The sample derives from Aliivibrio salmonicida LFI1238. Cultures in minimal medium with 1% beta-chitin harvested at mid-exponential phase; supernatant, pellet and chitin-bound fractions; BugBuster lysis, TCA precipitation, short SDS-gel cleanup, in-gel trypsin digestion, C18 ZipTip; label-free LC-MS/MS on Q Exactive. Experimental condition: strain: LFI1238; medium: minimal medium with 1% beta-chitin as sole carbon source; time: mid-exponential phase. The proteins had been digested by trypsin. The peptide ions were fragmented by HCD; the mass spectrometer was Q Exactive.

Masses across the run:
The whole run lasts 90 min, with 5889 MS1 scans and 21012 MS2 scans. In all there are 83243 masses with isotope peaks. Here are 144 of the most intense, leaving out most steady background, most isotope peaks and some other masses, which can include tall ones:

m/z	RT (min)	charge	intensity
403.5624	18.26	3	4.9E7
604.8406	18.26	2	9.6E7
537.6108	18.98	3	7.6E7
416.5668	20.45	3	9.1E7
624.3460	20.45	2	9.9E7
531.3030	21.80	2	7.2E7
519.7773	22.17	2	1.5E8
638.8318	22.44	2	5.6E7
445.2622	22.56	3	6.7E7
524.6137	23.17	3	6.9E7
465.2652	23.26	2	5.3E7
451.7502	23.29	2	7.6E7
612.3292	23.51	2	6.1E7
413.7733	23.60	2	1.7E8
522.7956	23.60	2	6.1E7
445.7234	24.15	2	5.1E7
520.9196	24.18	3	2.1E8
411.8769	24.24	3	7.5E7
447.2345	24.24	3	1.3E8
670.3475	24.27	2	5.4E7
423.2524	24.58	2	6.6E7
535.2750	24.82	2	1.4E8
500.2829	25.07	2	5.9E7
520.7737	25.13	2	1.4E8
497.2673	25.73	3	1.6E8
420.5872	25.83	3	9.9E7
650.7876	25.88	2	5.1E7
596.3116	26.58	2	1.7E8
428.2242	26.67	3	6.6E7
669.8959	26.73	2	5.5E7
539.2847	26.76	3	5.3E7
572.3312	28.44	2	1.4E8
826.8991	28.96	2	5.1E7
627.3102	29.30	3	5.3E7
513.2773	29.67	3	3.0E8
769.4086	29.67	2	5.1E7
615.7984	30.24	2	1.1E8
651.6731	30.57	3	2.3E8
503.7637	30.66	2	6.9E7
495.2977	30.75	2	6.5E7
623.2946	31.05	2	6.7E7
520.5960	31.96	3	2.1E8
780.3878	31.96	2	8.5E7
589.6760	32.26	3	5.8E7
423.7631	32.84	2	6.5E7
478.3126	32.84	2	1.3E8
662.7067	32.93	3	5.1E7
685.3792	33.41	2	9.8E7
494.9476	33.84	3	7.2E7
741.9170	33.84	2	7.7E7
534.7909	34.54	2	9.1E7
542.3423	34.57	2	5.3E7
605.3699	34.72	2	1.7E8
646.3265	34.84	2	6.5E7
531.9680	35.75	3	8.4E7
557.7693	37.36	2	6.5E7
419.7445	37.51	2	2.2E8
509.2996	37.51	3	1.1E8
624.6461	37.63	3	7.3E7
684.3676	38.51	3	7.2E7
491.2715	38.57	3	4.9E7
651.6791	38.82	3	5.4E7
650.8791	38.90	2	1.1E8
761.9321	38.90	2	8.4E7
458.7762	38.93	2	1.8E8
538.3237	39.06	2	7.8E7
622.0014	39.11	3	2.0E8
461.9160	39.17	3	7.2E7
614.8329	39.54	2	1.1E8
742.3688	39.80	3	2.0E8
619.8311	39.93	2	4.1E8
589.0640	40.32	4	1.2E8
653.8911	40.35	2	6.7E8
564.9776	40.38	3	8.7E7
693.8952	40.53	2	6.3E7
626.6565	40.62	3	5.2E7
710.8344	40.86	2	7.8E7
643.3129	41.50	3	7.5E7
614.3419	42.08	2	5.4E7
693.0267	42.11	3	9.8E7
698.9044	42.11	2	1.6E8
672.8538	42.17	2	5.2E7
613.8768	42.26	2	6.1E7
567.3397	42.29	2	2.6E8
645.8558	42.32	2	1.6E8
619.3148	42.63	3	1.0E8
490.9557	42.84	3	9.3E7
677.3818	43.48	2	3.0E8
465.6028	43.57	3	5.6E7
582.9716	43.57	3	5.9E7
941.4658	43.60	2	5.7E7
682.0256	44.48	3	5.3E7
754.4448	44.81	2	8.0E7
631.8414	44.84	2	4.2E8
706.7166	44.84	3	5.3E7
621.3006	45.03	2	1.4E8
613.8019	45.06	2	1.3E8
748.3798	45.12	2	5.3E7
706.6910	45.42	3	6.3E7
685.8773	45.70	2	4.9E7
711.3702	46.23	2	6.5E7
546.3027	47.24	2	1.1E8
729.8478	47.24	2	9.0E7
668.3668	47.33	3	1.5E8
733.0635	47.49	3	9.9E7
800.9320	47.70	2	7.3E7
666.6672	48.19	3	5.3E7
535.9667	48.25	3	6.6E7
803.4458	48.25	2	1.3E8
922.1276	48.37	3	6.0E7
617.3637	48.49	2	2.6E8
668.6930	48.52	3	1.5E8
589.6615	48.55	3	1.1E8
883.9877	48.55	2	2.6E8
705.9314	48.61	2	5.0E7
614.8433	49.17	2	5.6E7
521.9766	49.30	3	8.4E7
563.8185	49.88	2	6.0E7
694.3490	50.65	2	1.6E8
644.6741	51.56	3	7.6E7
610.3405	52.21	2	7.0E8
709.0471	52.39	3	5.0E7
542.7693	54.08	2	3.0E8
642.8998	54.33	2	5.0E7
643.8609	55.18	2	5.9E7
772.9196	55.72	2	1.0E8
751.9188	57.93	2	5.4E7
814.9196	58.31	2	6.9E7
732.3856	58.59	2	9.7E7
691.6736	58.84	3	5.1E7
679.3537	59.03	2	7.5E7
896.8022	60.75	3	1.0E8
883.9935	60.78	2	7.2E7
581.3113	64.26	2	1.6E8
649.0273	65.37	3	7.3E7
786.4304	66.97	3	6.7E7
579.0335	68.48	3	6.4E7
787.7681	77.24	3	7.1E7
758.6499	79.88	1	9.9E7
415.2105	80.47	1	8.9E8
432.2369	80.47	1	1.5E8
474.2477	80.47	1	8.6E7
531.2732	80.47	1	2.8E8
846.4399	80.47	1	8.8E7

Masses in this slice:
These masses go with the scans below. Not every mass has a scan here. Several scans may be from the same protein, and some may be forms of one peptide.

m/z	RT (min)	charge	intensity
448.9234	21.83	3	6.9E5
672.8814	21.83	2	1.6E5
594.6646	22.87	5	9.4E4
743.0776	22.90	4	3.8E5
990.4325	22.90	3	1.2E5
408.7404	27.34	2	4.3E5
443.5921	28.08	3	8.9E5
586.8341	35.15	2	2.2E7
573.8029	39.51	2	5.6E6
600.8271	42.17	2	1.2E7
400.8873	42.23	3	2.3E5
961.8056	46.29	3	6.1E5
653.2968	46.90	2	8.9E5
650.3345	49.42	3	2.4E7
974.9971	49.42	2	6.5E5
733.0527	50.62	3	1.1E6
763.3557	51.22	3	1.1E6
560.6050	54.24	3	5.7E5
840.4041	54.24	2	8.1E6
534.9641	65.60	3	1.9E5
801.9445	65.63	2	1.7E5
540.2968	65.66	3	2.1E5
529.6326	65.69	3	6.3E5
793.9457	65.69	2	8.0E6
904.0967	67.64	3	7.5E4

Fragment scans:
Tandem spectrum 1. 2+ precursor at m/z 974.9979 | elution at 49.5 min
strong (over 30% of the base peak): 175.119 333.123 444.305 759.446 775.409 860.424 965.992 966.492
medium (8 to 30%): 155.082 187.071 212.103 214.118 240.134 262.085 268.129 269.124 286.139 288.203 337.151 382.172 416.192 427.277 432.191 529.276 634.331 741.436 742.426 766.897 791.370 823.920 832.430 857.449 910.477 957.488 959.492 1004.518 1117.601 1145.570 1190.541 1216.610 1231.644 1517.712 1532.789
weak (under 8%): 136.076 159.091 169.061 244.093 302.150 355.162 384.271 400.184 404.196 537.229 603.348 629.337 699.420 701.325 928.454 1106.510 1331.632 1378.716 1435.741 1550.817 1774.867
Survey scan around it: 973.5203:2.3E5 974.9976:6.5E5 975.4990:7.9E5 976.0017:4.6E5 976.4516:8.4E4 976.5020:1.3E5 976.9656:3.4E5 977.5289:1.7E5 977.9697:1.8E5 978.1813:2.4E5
Interpretation: EGVNPGFNLFDLSDRIR (0.99)
Labelled peaks: PG internal 155.082; b2-H2O 169.061; y1 175.119; b2 187.071; NP internal 212.103; VN internal 214.118; b3-H2O 268.129; NPG internal 269.124; b3 286.139; y2 288.203; PGF internal 302.150; b4-H2O 382.172; b4 400.184; NPGF internal 416.192; y3-NH3 427.277; y3 444.305; PGFNL internal 529.276; b6-NH3 537.229; y5-NH3 629.337; b7 701.325; y6-H2O 741.436; y6-NH3 742.426; y6 759.446; y13-NH3++ 766.897; y13++ 775.409; y14-NH3++ 823.920; y14++ 832.430; y7-NH3 857.449; y16++ 910.477; b9 928.454; parent-H2O++ 965.992; parent-NH3++ 966.492; y8-NH3 1004.518; y9-NH3 1117.601; b11 1190.541; y10-NH3 1231.644; y11-NH3 1378.716; y12-NH3 1435.741; y13-NH3 1532.789; b16 1774.867
Probable second peptide in the scan: M[+15.9949]NAVWDAWVPEGYAPAR [z=2] - b2 262.085; b3 333.123; b4 432.191; y6 634.331; y8 860.424; y9 959.492; y10 1145.570; y11 1216.610; y12 1331.632; y13 1517.712

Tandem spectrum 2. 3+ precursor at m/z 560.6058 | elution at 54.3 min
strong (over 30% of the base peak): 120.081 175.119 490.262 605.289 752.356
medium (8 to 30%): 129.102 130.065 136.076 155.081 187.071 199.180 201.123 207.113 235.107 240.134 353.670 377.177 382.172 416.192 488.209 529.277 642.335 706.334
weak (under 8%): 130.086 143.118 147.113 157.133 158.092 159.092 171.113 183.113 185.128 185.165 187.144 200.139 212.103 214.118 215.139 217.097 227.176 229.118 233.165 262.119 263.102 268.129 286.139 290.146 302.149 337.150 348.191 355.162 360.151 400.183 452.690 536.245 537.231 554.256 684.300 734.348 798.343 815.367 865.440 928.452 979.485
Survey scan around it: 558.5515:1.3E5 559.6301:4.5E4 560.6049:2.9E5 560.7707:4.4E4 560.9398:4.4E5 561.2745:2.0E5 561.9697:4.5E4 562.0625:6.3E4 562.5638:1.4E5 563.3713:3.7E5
Relative to scan 1, this peptide measures about 269.19 Da lighter. Recurring here: that scan's b2, b3, b4, b9 and y1. Shifted by that mass: that scan's y6 to 490.262 (y4 here).
Interpretation: EGVNPGFNLFDLSDR (0.99)
Labelled peaks: immonium F 120.081; PG internal 155.081; y1-NH3 158.092; y1 175.119; LS-H2O internal 183.113; b2 187.071; LS internal 201.123; NP internal 212.103; VN internal 214.118; DL internal 229.118; FD-CO internal 235.107; FN internal 262.119; FD internal 263.102; b3-H2O 268.129; b3 286.139; y2 290.146; PGF internal 302.149; y3-NH3 360.151; y3 377.177; b4-H2O 382.172; b4 400.183; NPGF internal 416.192; y4 490.262; PGFNL internal 529.277; b6-H2O 536.245; b6-NH3 537.231; b6 554.256; y5 605.289; b7-NH3 684.300; y6-H2O 734.348; y6 752.356; b8-NH3 798.343; b8 815.367; y7 865.440; b9 928.452; y8 979.485

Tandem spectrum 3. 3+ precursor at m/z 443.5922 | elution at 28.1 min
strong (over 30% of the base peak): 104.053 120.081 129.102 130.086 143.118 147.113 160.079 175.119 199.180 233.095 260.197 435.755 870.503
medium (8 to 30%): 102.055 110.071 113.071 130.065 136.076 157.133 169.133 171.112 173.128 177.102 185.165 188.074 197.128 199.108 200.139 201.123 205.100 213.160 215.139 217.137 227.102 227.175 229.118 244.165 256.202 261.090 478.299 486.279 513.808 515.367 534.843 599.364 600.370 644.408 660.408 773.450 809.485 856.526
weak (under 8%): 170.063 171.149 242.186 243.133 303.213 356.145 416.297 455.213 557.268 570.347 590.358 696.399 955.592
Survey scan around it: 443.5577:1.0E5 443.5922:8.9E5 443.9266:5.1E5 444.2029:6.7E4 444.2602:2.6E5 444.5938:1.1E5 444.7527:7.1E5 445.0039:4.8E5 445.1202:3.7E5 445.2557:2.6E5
Interpretation: LIMTPEEVIKR (0.99)
Labelled peaks: immonium E 102.055; immonium M 104.053; y1 175.119; a2 199.180; y3-NH3++ 200.139; b2 227.175; y2 303.213; PEE internal 356.145; y3 416.297; y7++ 435.755; PEEV internal 455.213; y8++ 486.279; y4 515.367; y5 644.408; y6 773.450; y7 870.503

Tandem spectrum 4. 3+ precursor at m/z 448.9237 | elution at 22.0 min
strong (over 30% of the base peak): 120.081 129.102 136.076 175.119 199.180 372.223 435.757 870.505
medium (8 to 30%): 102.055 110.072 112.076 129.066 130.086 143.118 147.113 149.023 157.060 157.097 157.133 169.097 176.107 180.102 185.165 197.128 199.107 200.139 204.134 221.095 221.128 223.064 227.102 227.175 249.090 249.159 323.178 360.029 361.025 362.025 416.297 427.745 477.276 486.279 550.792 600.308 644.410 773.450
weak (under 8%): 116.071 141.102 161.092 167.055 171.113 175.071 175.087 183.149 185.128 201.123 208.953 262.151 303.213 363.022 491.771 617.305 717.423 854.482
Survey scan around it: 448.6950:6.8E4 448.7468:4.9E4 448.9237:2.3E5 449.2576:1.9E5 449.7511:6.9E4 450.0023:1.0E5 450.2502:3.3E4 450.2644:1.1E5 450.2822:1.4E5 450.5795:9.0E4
Compared with scan 3, this peptide measures about 15.99 Da heavier. Recurring here: that scan's y1, y2, y3, y5, y6, y7, y7++ and y8++.
Interpretation: LIM[+15.9949]TPEEVIKR (0.99)
Labelled peaks: immonium E 102.055; y1 175.119; a2 199.180; y3-NH3++ 200.139; b2 227.175; y2 303.213; y3 416.297; y7++ 435.757; y8-H2O++ 477.276; y8++ 486.279; y9-H2O++ 550.792; y5 644.410; y6 773.450; y7 870.505

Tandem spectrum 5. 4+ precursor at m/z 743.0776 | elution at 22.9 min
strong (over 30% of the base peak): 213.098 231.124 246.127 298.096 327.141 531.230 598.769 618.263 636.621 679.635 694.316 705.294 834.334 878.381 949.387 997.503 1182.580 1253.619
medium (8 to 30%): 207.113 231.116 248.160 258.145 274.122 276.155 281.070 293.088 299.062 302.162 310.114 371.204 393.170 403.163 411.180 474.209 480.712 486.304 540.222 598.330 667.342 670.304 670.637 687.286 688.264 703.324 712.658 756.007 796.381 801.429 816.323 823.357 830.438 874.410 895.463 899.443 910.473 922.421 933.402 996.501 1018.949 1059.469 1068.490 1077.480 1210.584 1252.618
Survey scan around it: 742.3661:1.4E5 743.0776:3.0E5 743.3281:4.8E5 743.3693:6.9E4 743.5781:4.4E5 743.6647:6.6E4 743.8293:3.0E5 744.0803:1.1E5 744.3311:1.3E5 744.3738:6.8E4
Interpretation: HC[+57.0215]IEFFDKHPISHGSDEVESSGFNHG (0.99)
Labelled peaks: y2 213.098; C[+57.0215]I-CO internal 246.127; C[+57.0215]I internal 274.122; b2 298.096; y3-NH3 310.114; y3 327.141; b3-H2O 393.170; C[+57.0215]IE internal 403.163; b3 411.180; y4 474.209; y5 531.230; b4 540.222; b9-H2O++ 598.769; y6 618.263; b16+++ 636.621; b17+++ 679.635; b5 687.286; y7-NH3 688.264; y7 705.294; b18+++ 712.658; y8-H2O 816.323; y8 834.334; y17++ 878.381; y9 933.402; b7 949.387; b17++ 1018.949; b8-H2O 1059.469; b18++ 1068.490; b8 1077.480

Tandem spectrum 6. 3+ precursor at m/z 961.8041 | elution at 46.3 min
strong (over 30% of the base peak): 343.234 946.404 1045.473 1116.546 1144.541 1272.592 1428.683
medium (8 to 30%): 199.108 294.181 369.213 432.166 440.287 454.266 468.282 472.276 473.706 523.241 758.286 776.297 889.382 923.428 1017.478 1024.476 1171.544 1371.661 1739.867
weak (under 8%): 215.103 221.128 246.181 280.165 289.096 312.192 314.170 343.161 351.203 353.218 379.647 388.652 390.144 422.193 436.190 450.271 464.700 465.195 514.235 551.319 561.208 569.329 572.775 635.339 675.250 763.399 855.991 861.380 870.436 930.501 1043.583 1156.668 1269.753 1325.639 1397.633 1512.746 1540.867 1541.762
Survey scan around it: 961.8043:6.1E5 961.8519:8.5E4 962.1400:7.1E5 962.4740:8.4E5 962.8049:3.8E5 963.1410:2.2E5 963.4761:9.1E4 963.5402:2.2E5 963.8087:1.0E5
Interpretation: RC[+57.0215]DENTIGVVPTLGVTFTC[+57.0215]QYEPVK (0.99)
Labelled peaks: PT internal 199.108; y2 246.181; C[+57.0215]Q internal 289.096; PTL-H2O internal 294.181; PTL internal 312.192; y3 343.234; GVVP internal 353.218; PTLG internal 369.213; b6-H2O++ 379.647; b6++ 388.652; TC[+57.0215]Q internal 390.144; b3 432.166; b7-H2O++ 436.190; y4-H2O 454.266; b8-H2O++ 464.700; b8-NH3++ 465.195; PTLGV internal 468.282; y4 472.276; b8++ 473.706; b9-H2O++ 514.235; b9++ 523.241; b4 561.208; PTLGVT internal 569.329; b10++ 572.775; y5 635.339; b5 675.250; b6-H2O 758.286; y6 763.399; b6 776.297; y15++ 870.436; b7 889.382; y7 923.428; b8 946.404; a9 1017.478; y8 1024.476; b9 1045.473; a10 1116.546; b10 1144.541; y9 1171.544; y10 1272.592; y11 1371.661; y12 1428.683; b14 1512.746; y13 1541.762; y15 1739.867

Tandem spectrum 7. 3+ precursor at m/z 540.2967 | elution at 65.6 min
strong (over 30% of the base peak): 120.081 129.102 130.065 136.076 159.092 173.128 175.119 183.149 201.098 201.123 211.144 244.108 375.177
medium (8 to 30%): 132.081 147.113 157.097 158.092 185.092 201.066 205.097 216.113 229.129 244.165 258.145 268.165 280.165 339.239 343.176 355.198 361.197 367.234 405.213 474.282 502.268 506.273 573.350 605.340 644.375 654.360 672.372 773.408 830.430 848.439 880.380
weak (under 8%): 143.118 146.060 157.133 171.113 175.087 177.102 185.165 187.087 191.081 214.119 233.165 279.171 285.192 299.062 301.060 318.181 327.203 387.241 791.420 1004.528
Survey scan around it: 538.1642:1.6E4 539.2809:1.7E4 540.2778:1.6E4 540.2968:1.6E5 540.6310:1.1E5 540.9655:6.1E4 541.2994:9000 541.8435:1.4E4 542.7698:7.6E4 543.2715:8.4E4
Interpretation: FGLSPLGVGW[+31.9898]VIWR (0.85); or something unlisted (0.15)
Labelled peaks: immonium F 120.081; y1-NH3 158.092; immonium W 159.092; y1 175.119; a2 177.102; b2-H2O 187.087; b2 205.097; GVG internal 214.119; y3-NH3++ 229.129; GLS internal 258.145; PLG internal 268.165; b3 318.181; LGVG internal 327.203; GLSP internal 355.198; y2 361.197; PLGV internal 367.234; b4 405.213; y3 474.282; b5 502.268; y4 573.350; a7 644.375; b7-H2O 654.360; b7 672.372; y5 791.420; y6 848.439; y8 1004.528

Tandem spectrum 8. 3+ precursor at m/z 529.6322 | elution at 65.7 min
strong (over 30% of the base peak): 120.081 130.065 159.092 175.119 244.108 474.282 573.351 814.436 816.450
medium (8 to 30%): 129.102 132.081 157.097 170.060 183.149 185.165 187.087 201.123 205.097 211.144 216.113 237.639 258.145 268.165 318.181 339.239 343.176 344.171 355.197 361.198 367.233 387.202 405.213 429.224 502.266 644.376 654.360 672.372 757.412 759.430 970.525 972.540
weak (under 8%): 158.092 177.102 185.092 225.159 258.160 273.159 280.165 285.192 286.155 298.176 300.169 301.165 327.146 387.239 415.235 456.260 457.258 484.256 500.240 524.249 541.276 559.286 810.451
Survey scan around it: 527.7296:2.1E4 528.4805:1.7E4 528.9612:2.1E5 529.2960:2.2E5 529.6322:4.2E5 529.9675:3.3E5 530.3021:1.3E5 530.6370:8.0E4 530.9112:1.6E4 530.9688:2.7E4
Compared with scan 7, the neutral mass is about 31.99 Da lighter. Shared peaks include scan 7's b3, b4, b5, b7, y1, y2, y3 and y4. Moved by the same mass: scan 7's y5 to 759.430, y6 to 816.450, y8 to 972.540.
Interpretation: FGLSPLGVGWVIWR (0.99)
Labelled peaks: immonium F 120.081; GV-CO internal 129.102; GV internal 157.097; y1-NH3 158.092; immonium W 159.092; y1 175.119; a2 177.102; PL-CO internal 183.149; SP internal 185.092; b2-H2O 187.087; LS internal 201.123; b2 205.097; PL internal 211.144; GW-CO internal 216.113; GW internal 244.108; GLS internal 258.145; WV-CO internal 258.160; PLG internal 268.165; LSP-H2O internal 280.165; WV internal 286.155; LSP internal 298.176; b3-H2O 300.169; b3 318.181; VGW internal 343.176; y2-NH3 344.171; GLSP internal 355.197; y2 361.198; PLGV internal 367.233; b4-H2O 387.202; b4 405.213; GWVI internal 456.260; y3-NH3 457.258; y3 474.282; b5-H2O 484.256; b5 502.266; y4 573.351; a7 644.376; b7-H2O 654.360; b7 672.372; y5 759.430; b9-H2O 810.451; y6 816.450; y8 972.540

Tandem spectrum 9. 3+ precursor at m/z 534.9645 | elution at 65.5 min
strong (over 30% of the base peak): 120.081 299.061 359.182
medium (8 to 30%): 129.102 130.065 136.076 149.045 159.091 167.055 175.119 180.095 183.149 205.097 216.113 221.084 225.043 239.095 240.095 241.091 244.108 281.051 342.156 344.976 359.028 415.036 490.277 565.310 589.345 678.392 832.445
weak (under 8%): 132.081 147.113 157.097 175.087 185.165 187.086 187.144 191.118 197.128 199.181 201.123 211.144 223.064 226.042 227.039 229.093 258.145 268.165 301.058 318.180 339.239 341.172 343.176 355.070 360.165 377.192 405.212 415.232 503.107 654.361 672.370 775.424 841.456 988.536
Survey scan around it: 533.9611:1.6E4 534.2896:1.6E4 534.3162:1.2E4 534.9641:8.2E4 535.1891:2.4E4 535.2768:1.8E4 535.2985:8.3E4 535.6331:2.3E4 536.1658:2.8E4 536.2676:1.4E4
Against scan 8, the neutral mass is about 16.00 Da heavier. The peaks in common include scan 8's b2, b3, b4, b7 and y1. Shifted by that mass: scan 8's y2 to 377.192, y3 to 490.277, y4 to 589.345, y5 to 775.424, y6 to 832.445.
Interpretation: FGLSPLGVGWVIW[+15.9949]R (0.90)
Labelled peaks: immonium F 120.081; immonium W 159.091; y1 175.119; b2-H2O 187.086; b2 205.097; GLS internal 258.145; PLG internal 268.165; b3 318.180; VGW internal 343.176; y2-H2O 359.182; y2-NH3 360.165; y2 377.192; b4 405.212; VIW[+15.9949] internal 415.232; y3 490.277; y4 589.345; b7-H2O 654.361; b7 672.370; y5 775.424; y6 832.445; y8 988.536

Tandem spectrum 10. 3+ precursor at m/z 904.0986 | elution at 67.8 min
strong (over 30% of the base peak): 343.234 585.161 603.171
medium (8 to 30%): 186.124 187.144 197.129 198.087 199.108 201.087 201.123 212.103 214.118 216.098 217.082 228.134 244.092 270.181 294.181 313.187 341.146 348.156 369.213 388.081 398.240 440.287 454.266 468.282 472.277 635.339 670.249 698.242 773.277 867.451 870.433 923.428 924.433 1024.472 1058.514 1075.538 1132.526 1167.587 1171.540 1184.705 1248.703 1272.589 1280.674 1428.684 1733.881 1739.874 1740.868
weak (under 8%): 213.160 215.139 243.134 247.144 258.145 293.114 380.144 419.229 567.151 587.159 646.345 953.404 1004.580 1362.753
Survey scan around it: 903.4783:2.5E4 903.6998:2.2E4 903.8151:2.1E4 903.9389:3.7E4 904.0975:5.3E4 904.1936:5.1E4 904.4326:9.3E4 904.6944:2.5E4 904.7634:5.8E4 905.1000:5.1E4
Relative to scan 6, this peptide measures about 173.12 Da lighter. Shared peaks include that scan's y5, y7, y8, y9, y10, y12, y15 and y15++. Shifted by that mass: that scan's b4 to 388.081 (b3 here), b6 to 603.171 (b5 here), b8 to 773.277 (b7 here).
Interpretation: C[+39.9949]DENTIGVVPTLGVTFTC[+57.0215]QYEPVK (0.70); or something unlisted (0.30)
Labelled peaks: TI-CO internal 187.144; VP internal 197.129; NT-H2O internal 198.087; PT internal 199.108; VT internal 201.123; TI internal 215.139; NT internal 216.098; EN internal 244.092; GVT internal 258.145; IGV internal 270.181; YE internal 293.114; y3 343.234; PTLG internal 369.213; b3 388.081; y4-H2O 454.266; PTLGV internal 468.282; y4 472.277; b5-H2O 585.161; b5 603.171; y5 635.339; b6-H2O 698.242; b7 773.277; y15++ 870.433; y7 923.428; y7 13C 924.433; b9-H2O 953.404; y8 1024.472; y9 1171.540; y10 1272.589; y12 1428.684; y15 1739.874; y15 13C 1740.868

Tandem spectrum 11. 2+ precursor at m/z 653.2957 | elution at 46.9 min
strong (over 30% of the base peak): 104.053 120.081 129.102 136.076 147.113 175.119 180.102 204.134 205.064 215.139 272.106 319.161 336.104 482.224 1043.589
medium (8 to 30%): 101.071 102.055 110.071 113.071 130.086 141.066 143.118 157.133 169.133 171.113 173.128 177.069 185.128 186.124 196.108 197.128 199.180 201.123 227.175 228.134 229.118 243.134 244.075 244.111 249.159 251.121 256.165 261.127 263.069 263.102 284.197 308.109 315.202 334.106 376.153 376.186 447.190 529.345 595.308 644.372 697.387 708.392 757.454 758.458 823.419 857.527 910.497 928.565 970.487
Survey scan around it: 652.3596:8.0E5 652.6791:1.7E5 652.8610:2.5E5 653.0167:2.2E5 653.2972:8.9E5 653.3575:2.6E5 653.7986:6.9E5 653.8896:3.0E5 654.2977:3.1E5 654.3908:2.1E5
Interpretation: M[+15.9949]GMFDIIYDGK (0.95)
Labelled peaks: immonium M 104.053; immonium F 120.081; y1-H2O 129.102; y1-NH3 130.086; immonium Y 136.076; b2-CH4SO 141.066; y1 147.113; a2 177.069; y2-H2O 186.124; II-CO internal 199.180; DI-CO internal 201.123; y2 204.134; b2 205.064; II internal 227.175; DI internal 229.118; FD internal 263.102; b3-CH4SO 272.106; a3 308.109; y3 319.161; b3 336.104; FDI internal 376.186; y4 482.224; y5 595.308; y6 708.392; y7 823.419; y8 970.487
Probable second peptide in the scan: IM[+15.9949]DAVIDQLLR [z=2] - y1 175.119; b2 261.127; b3 376.153; b4 447.190; y4 529.345; y5 644.372; y6 757.454

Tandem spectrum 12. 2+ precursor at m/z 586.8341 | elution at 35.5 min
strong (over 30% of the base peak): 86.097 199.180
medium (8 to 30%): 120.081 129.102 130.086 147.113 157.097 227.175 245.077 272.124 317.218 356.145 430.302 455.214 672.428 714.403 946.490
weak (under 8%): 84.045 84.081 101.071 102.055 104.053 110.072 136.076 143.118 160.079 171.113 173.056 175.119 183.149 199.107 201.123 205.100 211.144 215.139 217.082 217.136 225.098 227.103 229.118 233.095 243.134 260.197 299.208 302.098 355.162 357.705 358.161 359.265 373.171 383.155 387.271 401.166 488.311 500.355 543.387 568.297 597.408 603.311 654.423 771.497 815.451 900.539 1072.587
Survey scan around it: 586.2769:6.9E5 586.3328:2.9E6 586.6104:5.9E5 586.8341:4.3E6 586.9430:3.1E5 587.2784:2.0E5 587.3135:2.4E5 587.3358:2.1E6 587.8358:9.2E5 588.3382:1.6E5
Against scan 3, this peptide measures about 156.10 Da lighter. Shared peaks include that scan's b2. Shifted by that mass: scan 3's y2 to 147.113 (y1 here), y3 to 260.197 (y2 here), y4 to 359.265 (y3 here), y5 to 488.311 (y4 here), y7 to 714.403 (y6 here).
Interpretation: LIMTPEEVIK (0.98)
Labelled peaks: immonium E-H2O 84.045; immonium K-NH3 84.081; immonium L/I 86.097; immonium E 102.055; immonium M 104.053; y1-H2O 129.102; y1-NH3 130.086; y1 147.113; TP-CO internal 171.113; TP internal 199.107; a2 199.180; EV-CO internal 201.123; MT-CO internal 205.100; PE internal 227.103; b2 227.175; EV internal 229.118; MT internal 233.095; y2 260.197; PEE internal 356.145; y6++ 357.705; EEV internal 358.161; y3 359.265; PEEV internal 455.214; y4 488.311; PEEVI internal 568.297; y6 714.403; y7 815.451; y8 946.490
Probable second peptide in the scan: VGDEVEIIGIK [z=2] - b2 157.097; b3 272.124; y3 317.218; b4 401.166; y4 430.302; y5 543.387; y6 672.428; y7 771.497; y8 900.539; y10 1072.587

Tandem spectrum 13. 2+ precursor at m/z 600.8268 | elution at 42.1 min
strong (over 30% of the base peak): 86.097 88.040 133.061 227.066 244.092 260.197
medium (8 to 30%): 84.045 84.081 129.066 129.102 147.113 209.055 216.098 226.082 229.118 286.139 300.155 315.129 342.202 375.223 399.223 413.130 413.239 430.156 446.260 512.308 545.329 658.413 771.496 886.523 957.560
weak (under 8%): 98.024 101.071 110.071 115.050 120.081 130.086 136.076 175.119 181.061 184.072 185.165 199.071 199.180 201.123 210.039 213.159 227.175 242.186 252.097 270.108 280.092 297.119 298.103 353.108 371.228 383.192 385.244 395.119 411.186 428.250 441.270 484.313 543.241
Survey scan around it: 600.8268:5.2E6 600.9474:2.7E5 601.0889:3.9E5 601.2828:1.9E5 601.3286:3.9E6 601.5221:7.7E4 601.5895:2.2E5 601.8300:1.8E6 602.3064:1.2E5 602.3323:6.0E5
Interpretation: DQADLLVADLK (0.99)
Labelled peaks: immonium Q-NH3 84.045; immonium K-NH3 84.081; immonium L/I 86.097; a1 88.040; immonium Q 101.071; y1-H2O 129.102; y1-NH3 130.086; y1 147.113; LV-CO internal 185.165; LL-CO internal 199.180; DL-CO internal 201.123; LV internal 213.159; a2 216.098; b2-H2O 226.082; b2-NH3 227.066; LL internal 227.175; DL internal 229.118; y2-H2O 242.186; b2 244.092; y2 260.197; VAD internal 286.139; b3-H2O 297.119; b3-NH3 298.103; ADL internal 300.155; b3 315.129; DLL internal 342.202; y3 375.223; LVAD internal 399.223; b4-NH3 413.130; ADLL internal 413.239; y4-H2O 428.250; b4 430.156; DLLV internal 441.270; y4 446.260; b5 543.241; y5 545.329; y6 658.413; y7 771.496; y8 886.523; y9 957.560

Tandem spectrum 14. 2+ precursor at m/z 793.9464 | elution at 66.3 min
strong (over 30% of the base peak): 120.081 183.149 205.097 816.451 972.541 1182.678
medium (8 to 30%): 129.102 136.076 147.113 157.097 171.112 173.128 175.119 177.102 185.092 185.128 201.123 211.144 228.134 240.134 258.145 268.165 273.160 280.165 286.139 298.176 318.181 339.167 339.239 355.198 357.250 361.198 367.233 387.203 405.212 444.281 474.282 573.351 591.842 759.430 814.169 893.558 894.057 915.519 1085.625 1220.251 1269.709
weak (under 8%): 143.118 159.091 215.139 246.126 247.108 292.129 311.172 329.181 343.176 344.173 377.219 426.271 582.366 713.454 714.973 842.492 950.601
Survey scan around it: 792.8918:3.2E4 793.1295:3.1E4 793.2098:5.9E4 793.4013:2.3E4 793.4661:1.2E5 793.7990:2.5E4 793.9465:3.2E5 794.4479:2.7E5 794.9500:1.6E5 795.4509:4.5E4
Same neutral mass as scan 8, at another charge. Recurring here: that scan's b4, y1, y2, y3, y4, y5, y6 and y8.
Interpretation: FGLSPLGVGWVIWR (0.99)
Labelled peaks: immonium F 120.081; GV-CO internal 129.102; GL-CO internal 143.118; GV internal 157.097; immonium W 159.091; GL internal 171.112; LS-CO internal 173.128; y1 175.119; a2 177.102; PL-CO internal 183.149; SP internal 185.092; LS internal 201.123; b2 205.097; PL internal 211.144; GLS-H2O internal 240.134; GLS internal 258.145; PLG internal 268.165; LSP-H2O internal 280.165; LSP internal 298.176; b3 318.181; VGW internal 343.176; y2-NH3 344.173; GLSP internal 355.198; y2 361.198; PLGV internal 367.233; a4 377.219; b4-H2O 387.203; b4 405.212; y3 474.282; y4 573.351; y10++ 591.842; y5 759.430; y6 816.451; y7 915.519; y8 972.541; y9 1085.625; y10 1182.678; y11 1269.709

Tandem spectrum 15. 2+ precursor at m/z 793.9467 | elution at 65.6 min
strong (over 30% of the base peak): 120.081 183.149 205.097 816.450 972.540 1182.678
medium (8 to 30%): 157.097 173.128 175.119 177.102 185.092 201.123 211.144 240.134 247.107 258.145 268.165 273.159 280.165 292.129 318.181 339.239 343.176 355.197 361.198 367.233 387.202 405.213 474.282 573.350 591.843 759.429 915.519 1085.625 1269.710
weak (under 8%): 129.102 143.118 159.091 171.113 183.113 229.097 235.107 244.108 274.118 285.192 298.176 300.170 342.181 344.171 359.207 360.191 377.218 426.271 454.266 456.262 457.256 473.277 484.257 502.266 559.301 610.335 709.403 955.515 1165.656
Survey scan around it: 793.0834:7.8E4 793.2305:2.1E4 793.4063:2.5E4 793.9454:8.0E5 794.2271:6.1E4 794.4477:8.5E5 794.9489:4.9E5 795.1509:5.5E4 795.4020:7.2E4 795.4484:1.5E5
The same precursor as scan 14. The peaks in common include that scan's y5, y6, y7, y8, y9, y10, y10++ and y11.
Interpretation: FGLSPLGVGWVIWR (0.99)
Labelled peaks: immonium F 120.081; GV-CO internal 129.102; GL-CO internal 143.118; GV internal 157.097; immonium W 159.091; GL internal 171.113; LS-CO internal 173.128; y1 175.119; a2 177.102; LS-H2O internal 183.113; PL-CO internal 183.149; SP internal 185.092; LS internal 201.123; b2 205.097; PL internal 211.144; GLS-H2O internal 240.134; GW internal 244.108; GLS internal 258.145; PLG internal 268.165; LSP-H2O internal 280.165; LSP internal 298.176; b3-H2O 300.170; b3 318.181; VGW internal 343.176; y2-NH3 344.171; GLSP internal 355.197; y2 361.198; PLGV internal 367.233; a4 377.218; b4-H2O 387.202; b4 405.213; GWVI internal 456.262; y3-NH3 457.256; y3 474.282; b5-H2O 484.257; b5 502.266; y4 573.350; y10++ 591.843; PLGVGW internal 610.335; y5 759.429; y6 816.450; y7 915.519; y8-NH3 955.515; y8 972.540; y9 1085.625; y10-NH3 1165.656; y10 1182.678; y11 1269.710

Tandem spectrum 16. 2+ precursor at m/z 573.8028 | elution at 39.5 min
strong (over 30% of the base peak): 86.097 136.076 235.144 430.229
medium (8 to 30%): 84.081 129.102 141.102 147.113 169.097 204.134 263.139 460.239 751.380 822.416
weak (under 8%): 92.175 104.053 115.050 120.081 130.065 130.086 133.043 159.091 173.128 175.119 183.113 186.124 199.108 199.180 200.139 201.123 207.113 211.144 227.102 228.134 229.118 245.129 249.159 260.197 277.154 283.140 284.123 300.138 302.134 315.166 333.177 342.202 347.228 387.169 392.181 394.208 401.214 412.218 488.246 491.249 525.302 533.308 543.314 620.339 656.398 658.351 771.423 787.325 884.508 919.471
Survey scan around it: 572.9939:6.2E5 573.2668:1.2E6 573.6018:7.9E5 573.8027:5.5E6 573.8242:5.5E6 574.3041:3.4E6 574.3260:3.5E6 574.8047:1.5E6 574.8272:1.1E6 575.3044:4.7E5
Interpretation: GGIPAMSWSLK (0.99)
Labelled peaks: immonium K-NH3 84.081; immonium L/I 86.097; immonium M 104.053; b2 115.050; y1-H2O 129.102; y1-NH3 130.086; y1 147.113; immonium W 159.091; a3 200.139; b3 228.134; y2 260.197; PAM internal 300.138; y3 347.228; PAMS internal 387.169; y8++ 460.239; y4 533.308; y5 620.339; y6 751.380; y7 822.416; y8 919.471
Probable second peptide in the scan: VYLDILPEGK [z=2] - y2 204.134; b2 263.139; y3 333.177; y4 430.229; b4 491.249; y5 543.314; y6 656.398; y7 771.423; y8 884.508

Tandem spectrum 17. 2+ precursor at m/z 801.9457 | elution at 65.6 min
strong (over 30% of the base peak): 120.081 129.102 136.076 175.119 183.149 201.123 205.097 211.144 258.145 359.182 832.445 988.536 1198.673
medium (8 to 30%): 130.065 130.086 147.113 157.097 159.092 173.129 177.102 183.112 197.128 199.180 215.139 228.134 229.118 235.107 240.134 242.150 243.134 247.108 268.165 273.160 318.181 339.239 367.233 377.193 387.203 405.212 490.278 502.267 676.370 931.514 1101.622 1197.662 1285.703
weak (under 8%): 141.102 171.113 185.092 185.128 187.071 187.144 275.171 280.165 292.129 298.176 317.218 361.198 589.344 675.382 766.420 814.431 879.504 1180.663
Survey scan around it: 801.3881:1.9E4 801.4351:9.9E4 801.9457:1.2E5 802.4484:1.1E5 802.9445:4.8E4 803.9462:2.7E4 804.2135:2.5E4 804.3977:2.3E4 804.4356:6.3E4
Same neutral mass as scan 9, in a different charge state and at about the same time. Shared peaks include that scan's b3, b4, y1, y2, y3, y4, y6 and y8.
Interpretation: FGLSPLGVGWVIW[+15.9949]R (0.75); or something unlisted (0.25)
Labelled peaks: immonium F 120.081; GV-CO internal 129.102; GV internal 157.097; immonium W 159.092; GL internal 171.113; LS-CO internal 173.129; y1 175.119; a2 177.102; LS-H2O internal 183.112; PL-CO internal 183.149; SP internal 185.092; LS internal 201.123; b2 205.097; PL internal 211.144; GLS-H2O internal 240.134; GLS internal 258.145; PLG internal 268.165; LSP-H2O internal 280.165; LSP internal 298.176; b3 318.181; y2-H2O 359.182; PLGV internal 367.233; y2 377.193; b4-H2O 387.203; b4 405.212; y3 490.278; b5 502.267; y4 589.344; y6 832.445; y7 931.514; y8 988.536; y9 1101.622; y10 1198.673; y11 1285.703

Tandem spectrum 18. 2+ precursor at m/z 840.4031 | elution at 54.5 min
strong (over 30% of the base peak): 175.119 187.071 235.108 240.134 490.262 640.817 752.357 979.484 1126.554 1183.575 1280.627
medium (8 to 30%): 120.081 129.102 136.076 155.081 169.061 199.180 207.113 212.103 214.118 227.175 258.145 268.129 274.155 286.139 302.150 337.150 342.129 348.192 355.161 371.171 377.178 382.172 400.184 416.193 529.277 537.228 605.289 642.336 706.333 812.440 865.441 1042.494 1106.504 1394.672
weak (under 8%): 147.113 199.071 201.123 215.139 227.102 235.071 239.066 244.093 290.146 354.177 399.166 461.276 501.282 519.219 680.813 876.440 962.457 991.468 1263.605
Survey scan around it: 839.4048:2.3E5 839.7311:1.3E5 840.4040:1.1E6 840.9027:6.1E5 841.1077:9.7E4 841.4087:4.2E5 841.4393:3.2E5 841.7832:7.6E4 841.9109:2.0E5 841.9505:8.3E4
The same neutral mass as scan 2, in a different charge state and at about the same time. The peaks in common include scan 2's y1, y2, y3, y4, y5, y6, y7 and y8.
Interpretation: EGVNPGFNLFDLSDR (0.99)
Labelled peaks: immonium F 120.081; PG internal 155.081; b2-H2O 169.061; y1 175.119; b2 187.071; LS internal 201.123; NP internal 212.103; VN internal 214.118; a3 258.145; b3-H2O 268.129; b3 286.139; y2 290.146; PGF internal 302.150; y3 377.178; b4-H2O 382.172; b4 400.184; NPGF internal 416.193; y4 490.262; PGFNL internal 529.277; b6-NH3 537.228; y5 605.289; y11++ 640.817; y6 752.357; y7 865.441; y8-NH3 962.457; y8 979.484; y9 1126.554; y10 1183.575; y11-NH3 1263.605; y11 1280.627; y12 1394.672

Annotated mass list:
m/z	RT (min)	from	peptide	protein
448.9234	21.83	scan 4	LIM[+15.9949]TPEEVIKR	gadB
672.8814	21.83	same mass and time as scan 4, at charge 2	LIM[+15.9949]TPEEVIKR	gadB
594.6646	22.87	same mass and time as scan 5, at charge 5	HC[+57.0215]IEFFDKHPISHGSDEVESSGFNHG	gadB
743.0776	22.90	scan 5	HC[+57.0215]IEFFDKHPISHGSDEVESSGFNHG	gadB
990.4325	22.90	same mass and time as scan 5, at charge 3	HC[+57.0215]IEFFDKHPISHGSDEVESSGFNHG	gadB
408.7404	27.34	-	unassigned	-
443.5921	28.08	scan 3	LIMTPEEVIKR	gadB
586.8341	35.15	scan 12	LIMTPEEVIK	gadB
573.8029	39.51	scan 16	GGIPAMSWSLK	gadB
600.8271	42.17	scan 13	DQADLLVADLK	gadB
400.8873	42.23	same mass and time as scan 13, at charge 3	DQADLLVADLK	gadB
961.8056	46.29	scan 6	RC[+57.0215]DENTIGVVPTLGVTFTC[+57.0215]QYEPVK	gadB
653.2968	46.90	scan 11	M[+15.9949]GMFDIIYDGK	gadB
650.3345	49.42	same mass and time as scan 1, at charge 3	EGVNPGFNLFDLSDRIR	gadB
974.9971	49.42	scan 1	EGVNPGFNLFDLSDRIR	gadB
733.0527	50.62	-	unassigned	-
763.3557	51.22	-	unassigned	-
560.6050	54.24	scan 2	EGVNPGFNLFDLSDR	gadB
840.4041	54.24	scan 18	EGVNPGFNLFDLSDR	gadB
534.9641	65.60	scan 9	FGLSPLGVGWVIW[+15.9949]R	gadB
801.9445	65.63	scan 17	FGLSPLGVGWVIW[+15.9949]R (uncertain)	gadB, if the peptide is right
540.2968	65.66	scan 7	FGLSPLGVGW[+31.9898]VIWR	gadB
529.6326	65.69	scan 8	FGLSPLGVGWVIWR	gadB
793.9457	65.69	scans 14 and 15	FGLSPLGVGWVIWR	gadB
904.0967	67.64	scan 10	C[+39.9949]DENTIGVVPTLGVTFTC[+57.0215]QYEPVK (uncertain)	gadB, if the peptide is right

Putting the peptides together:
- Scans 1, 2, 3, 4, 5, 6, 7, 8, 9, 11, 12, 13, 14, 15, 16 and 18: 10 peptides of Glutamate decarboxylase (gadB, B6EJL8). These scans cover residues 185-219, 275-288, 358-396 and 428-464 of its 464 residues. Scans 10 and 17 may belong here too.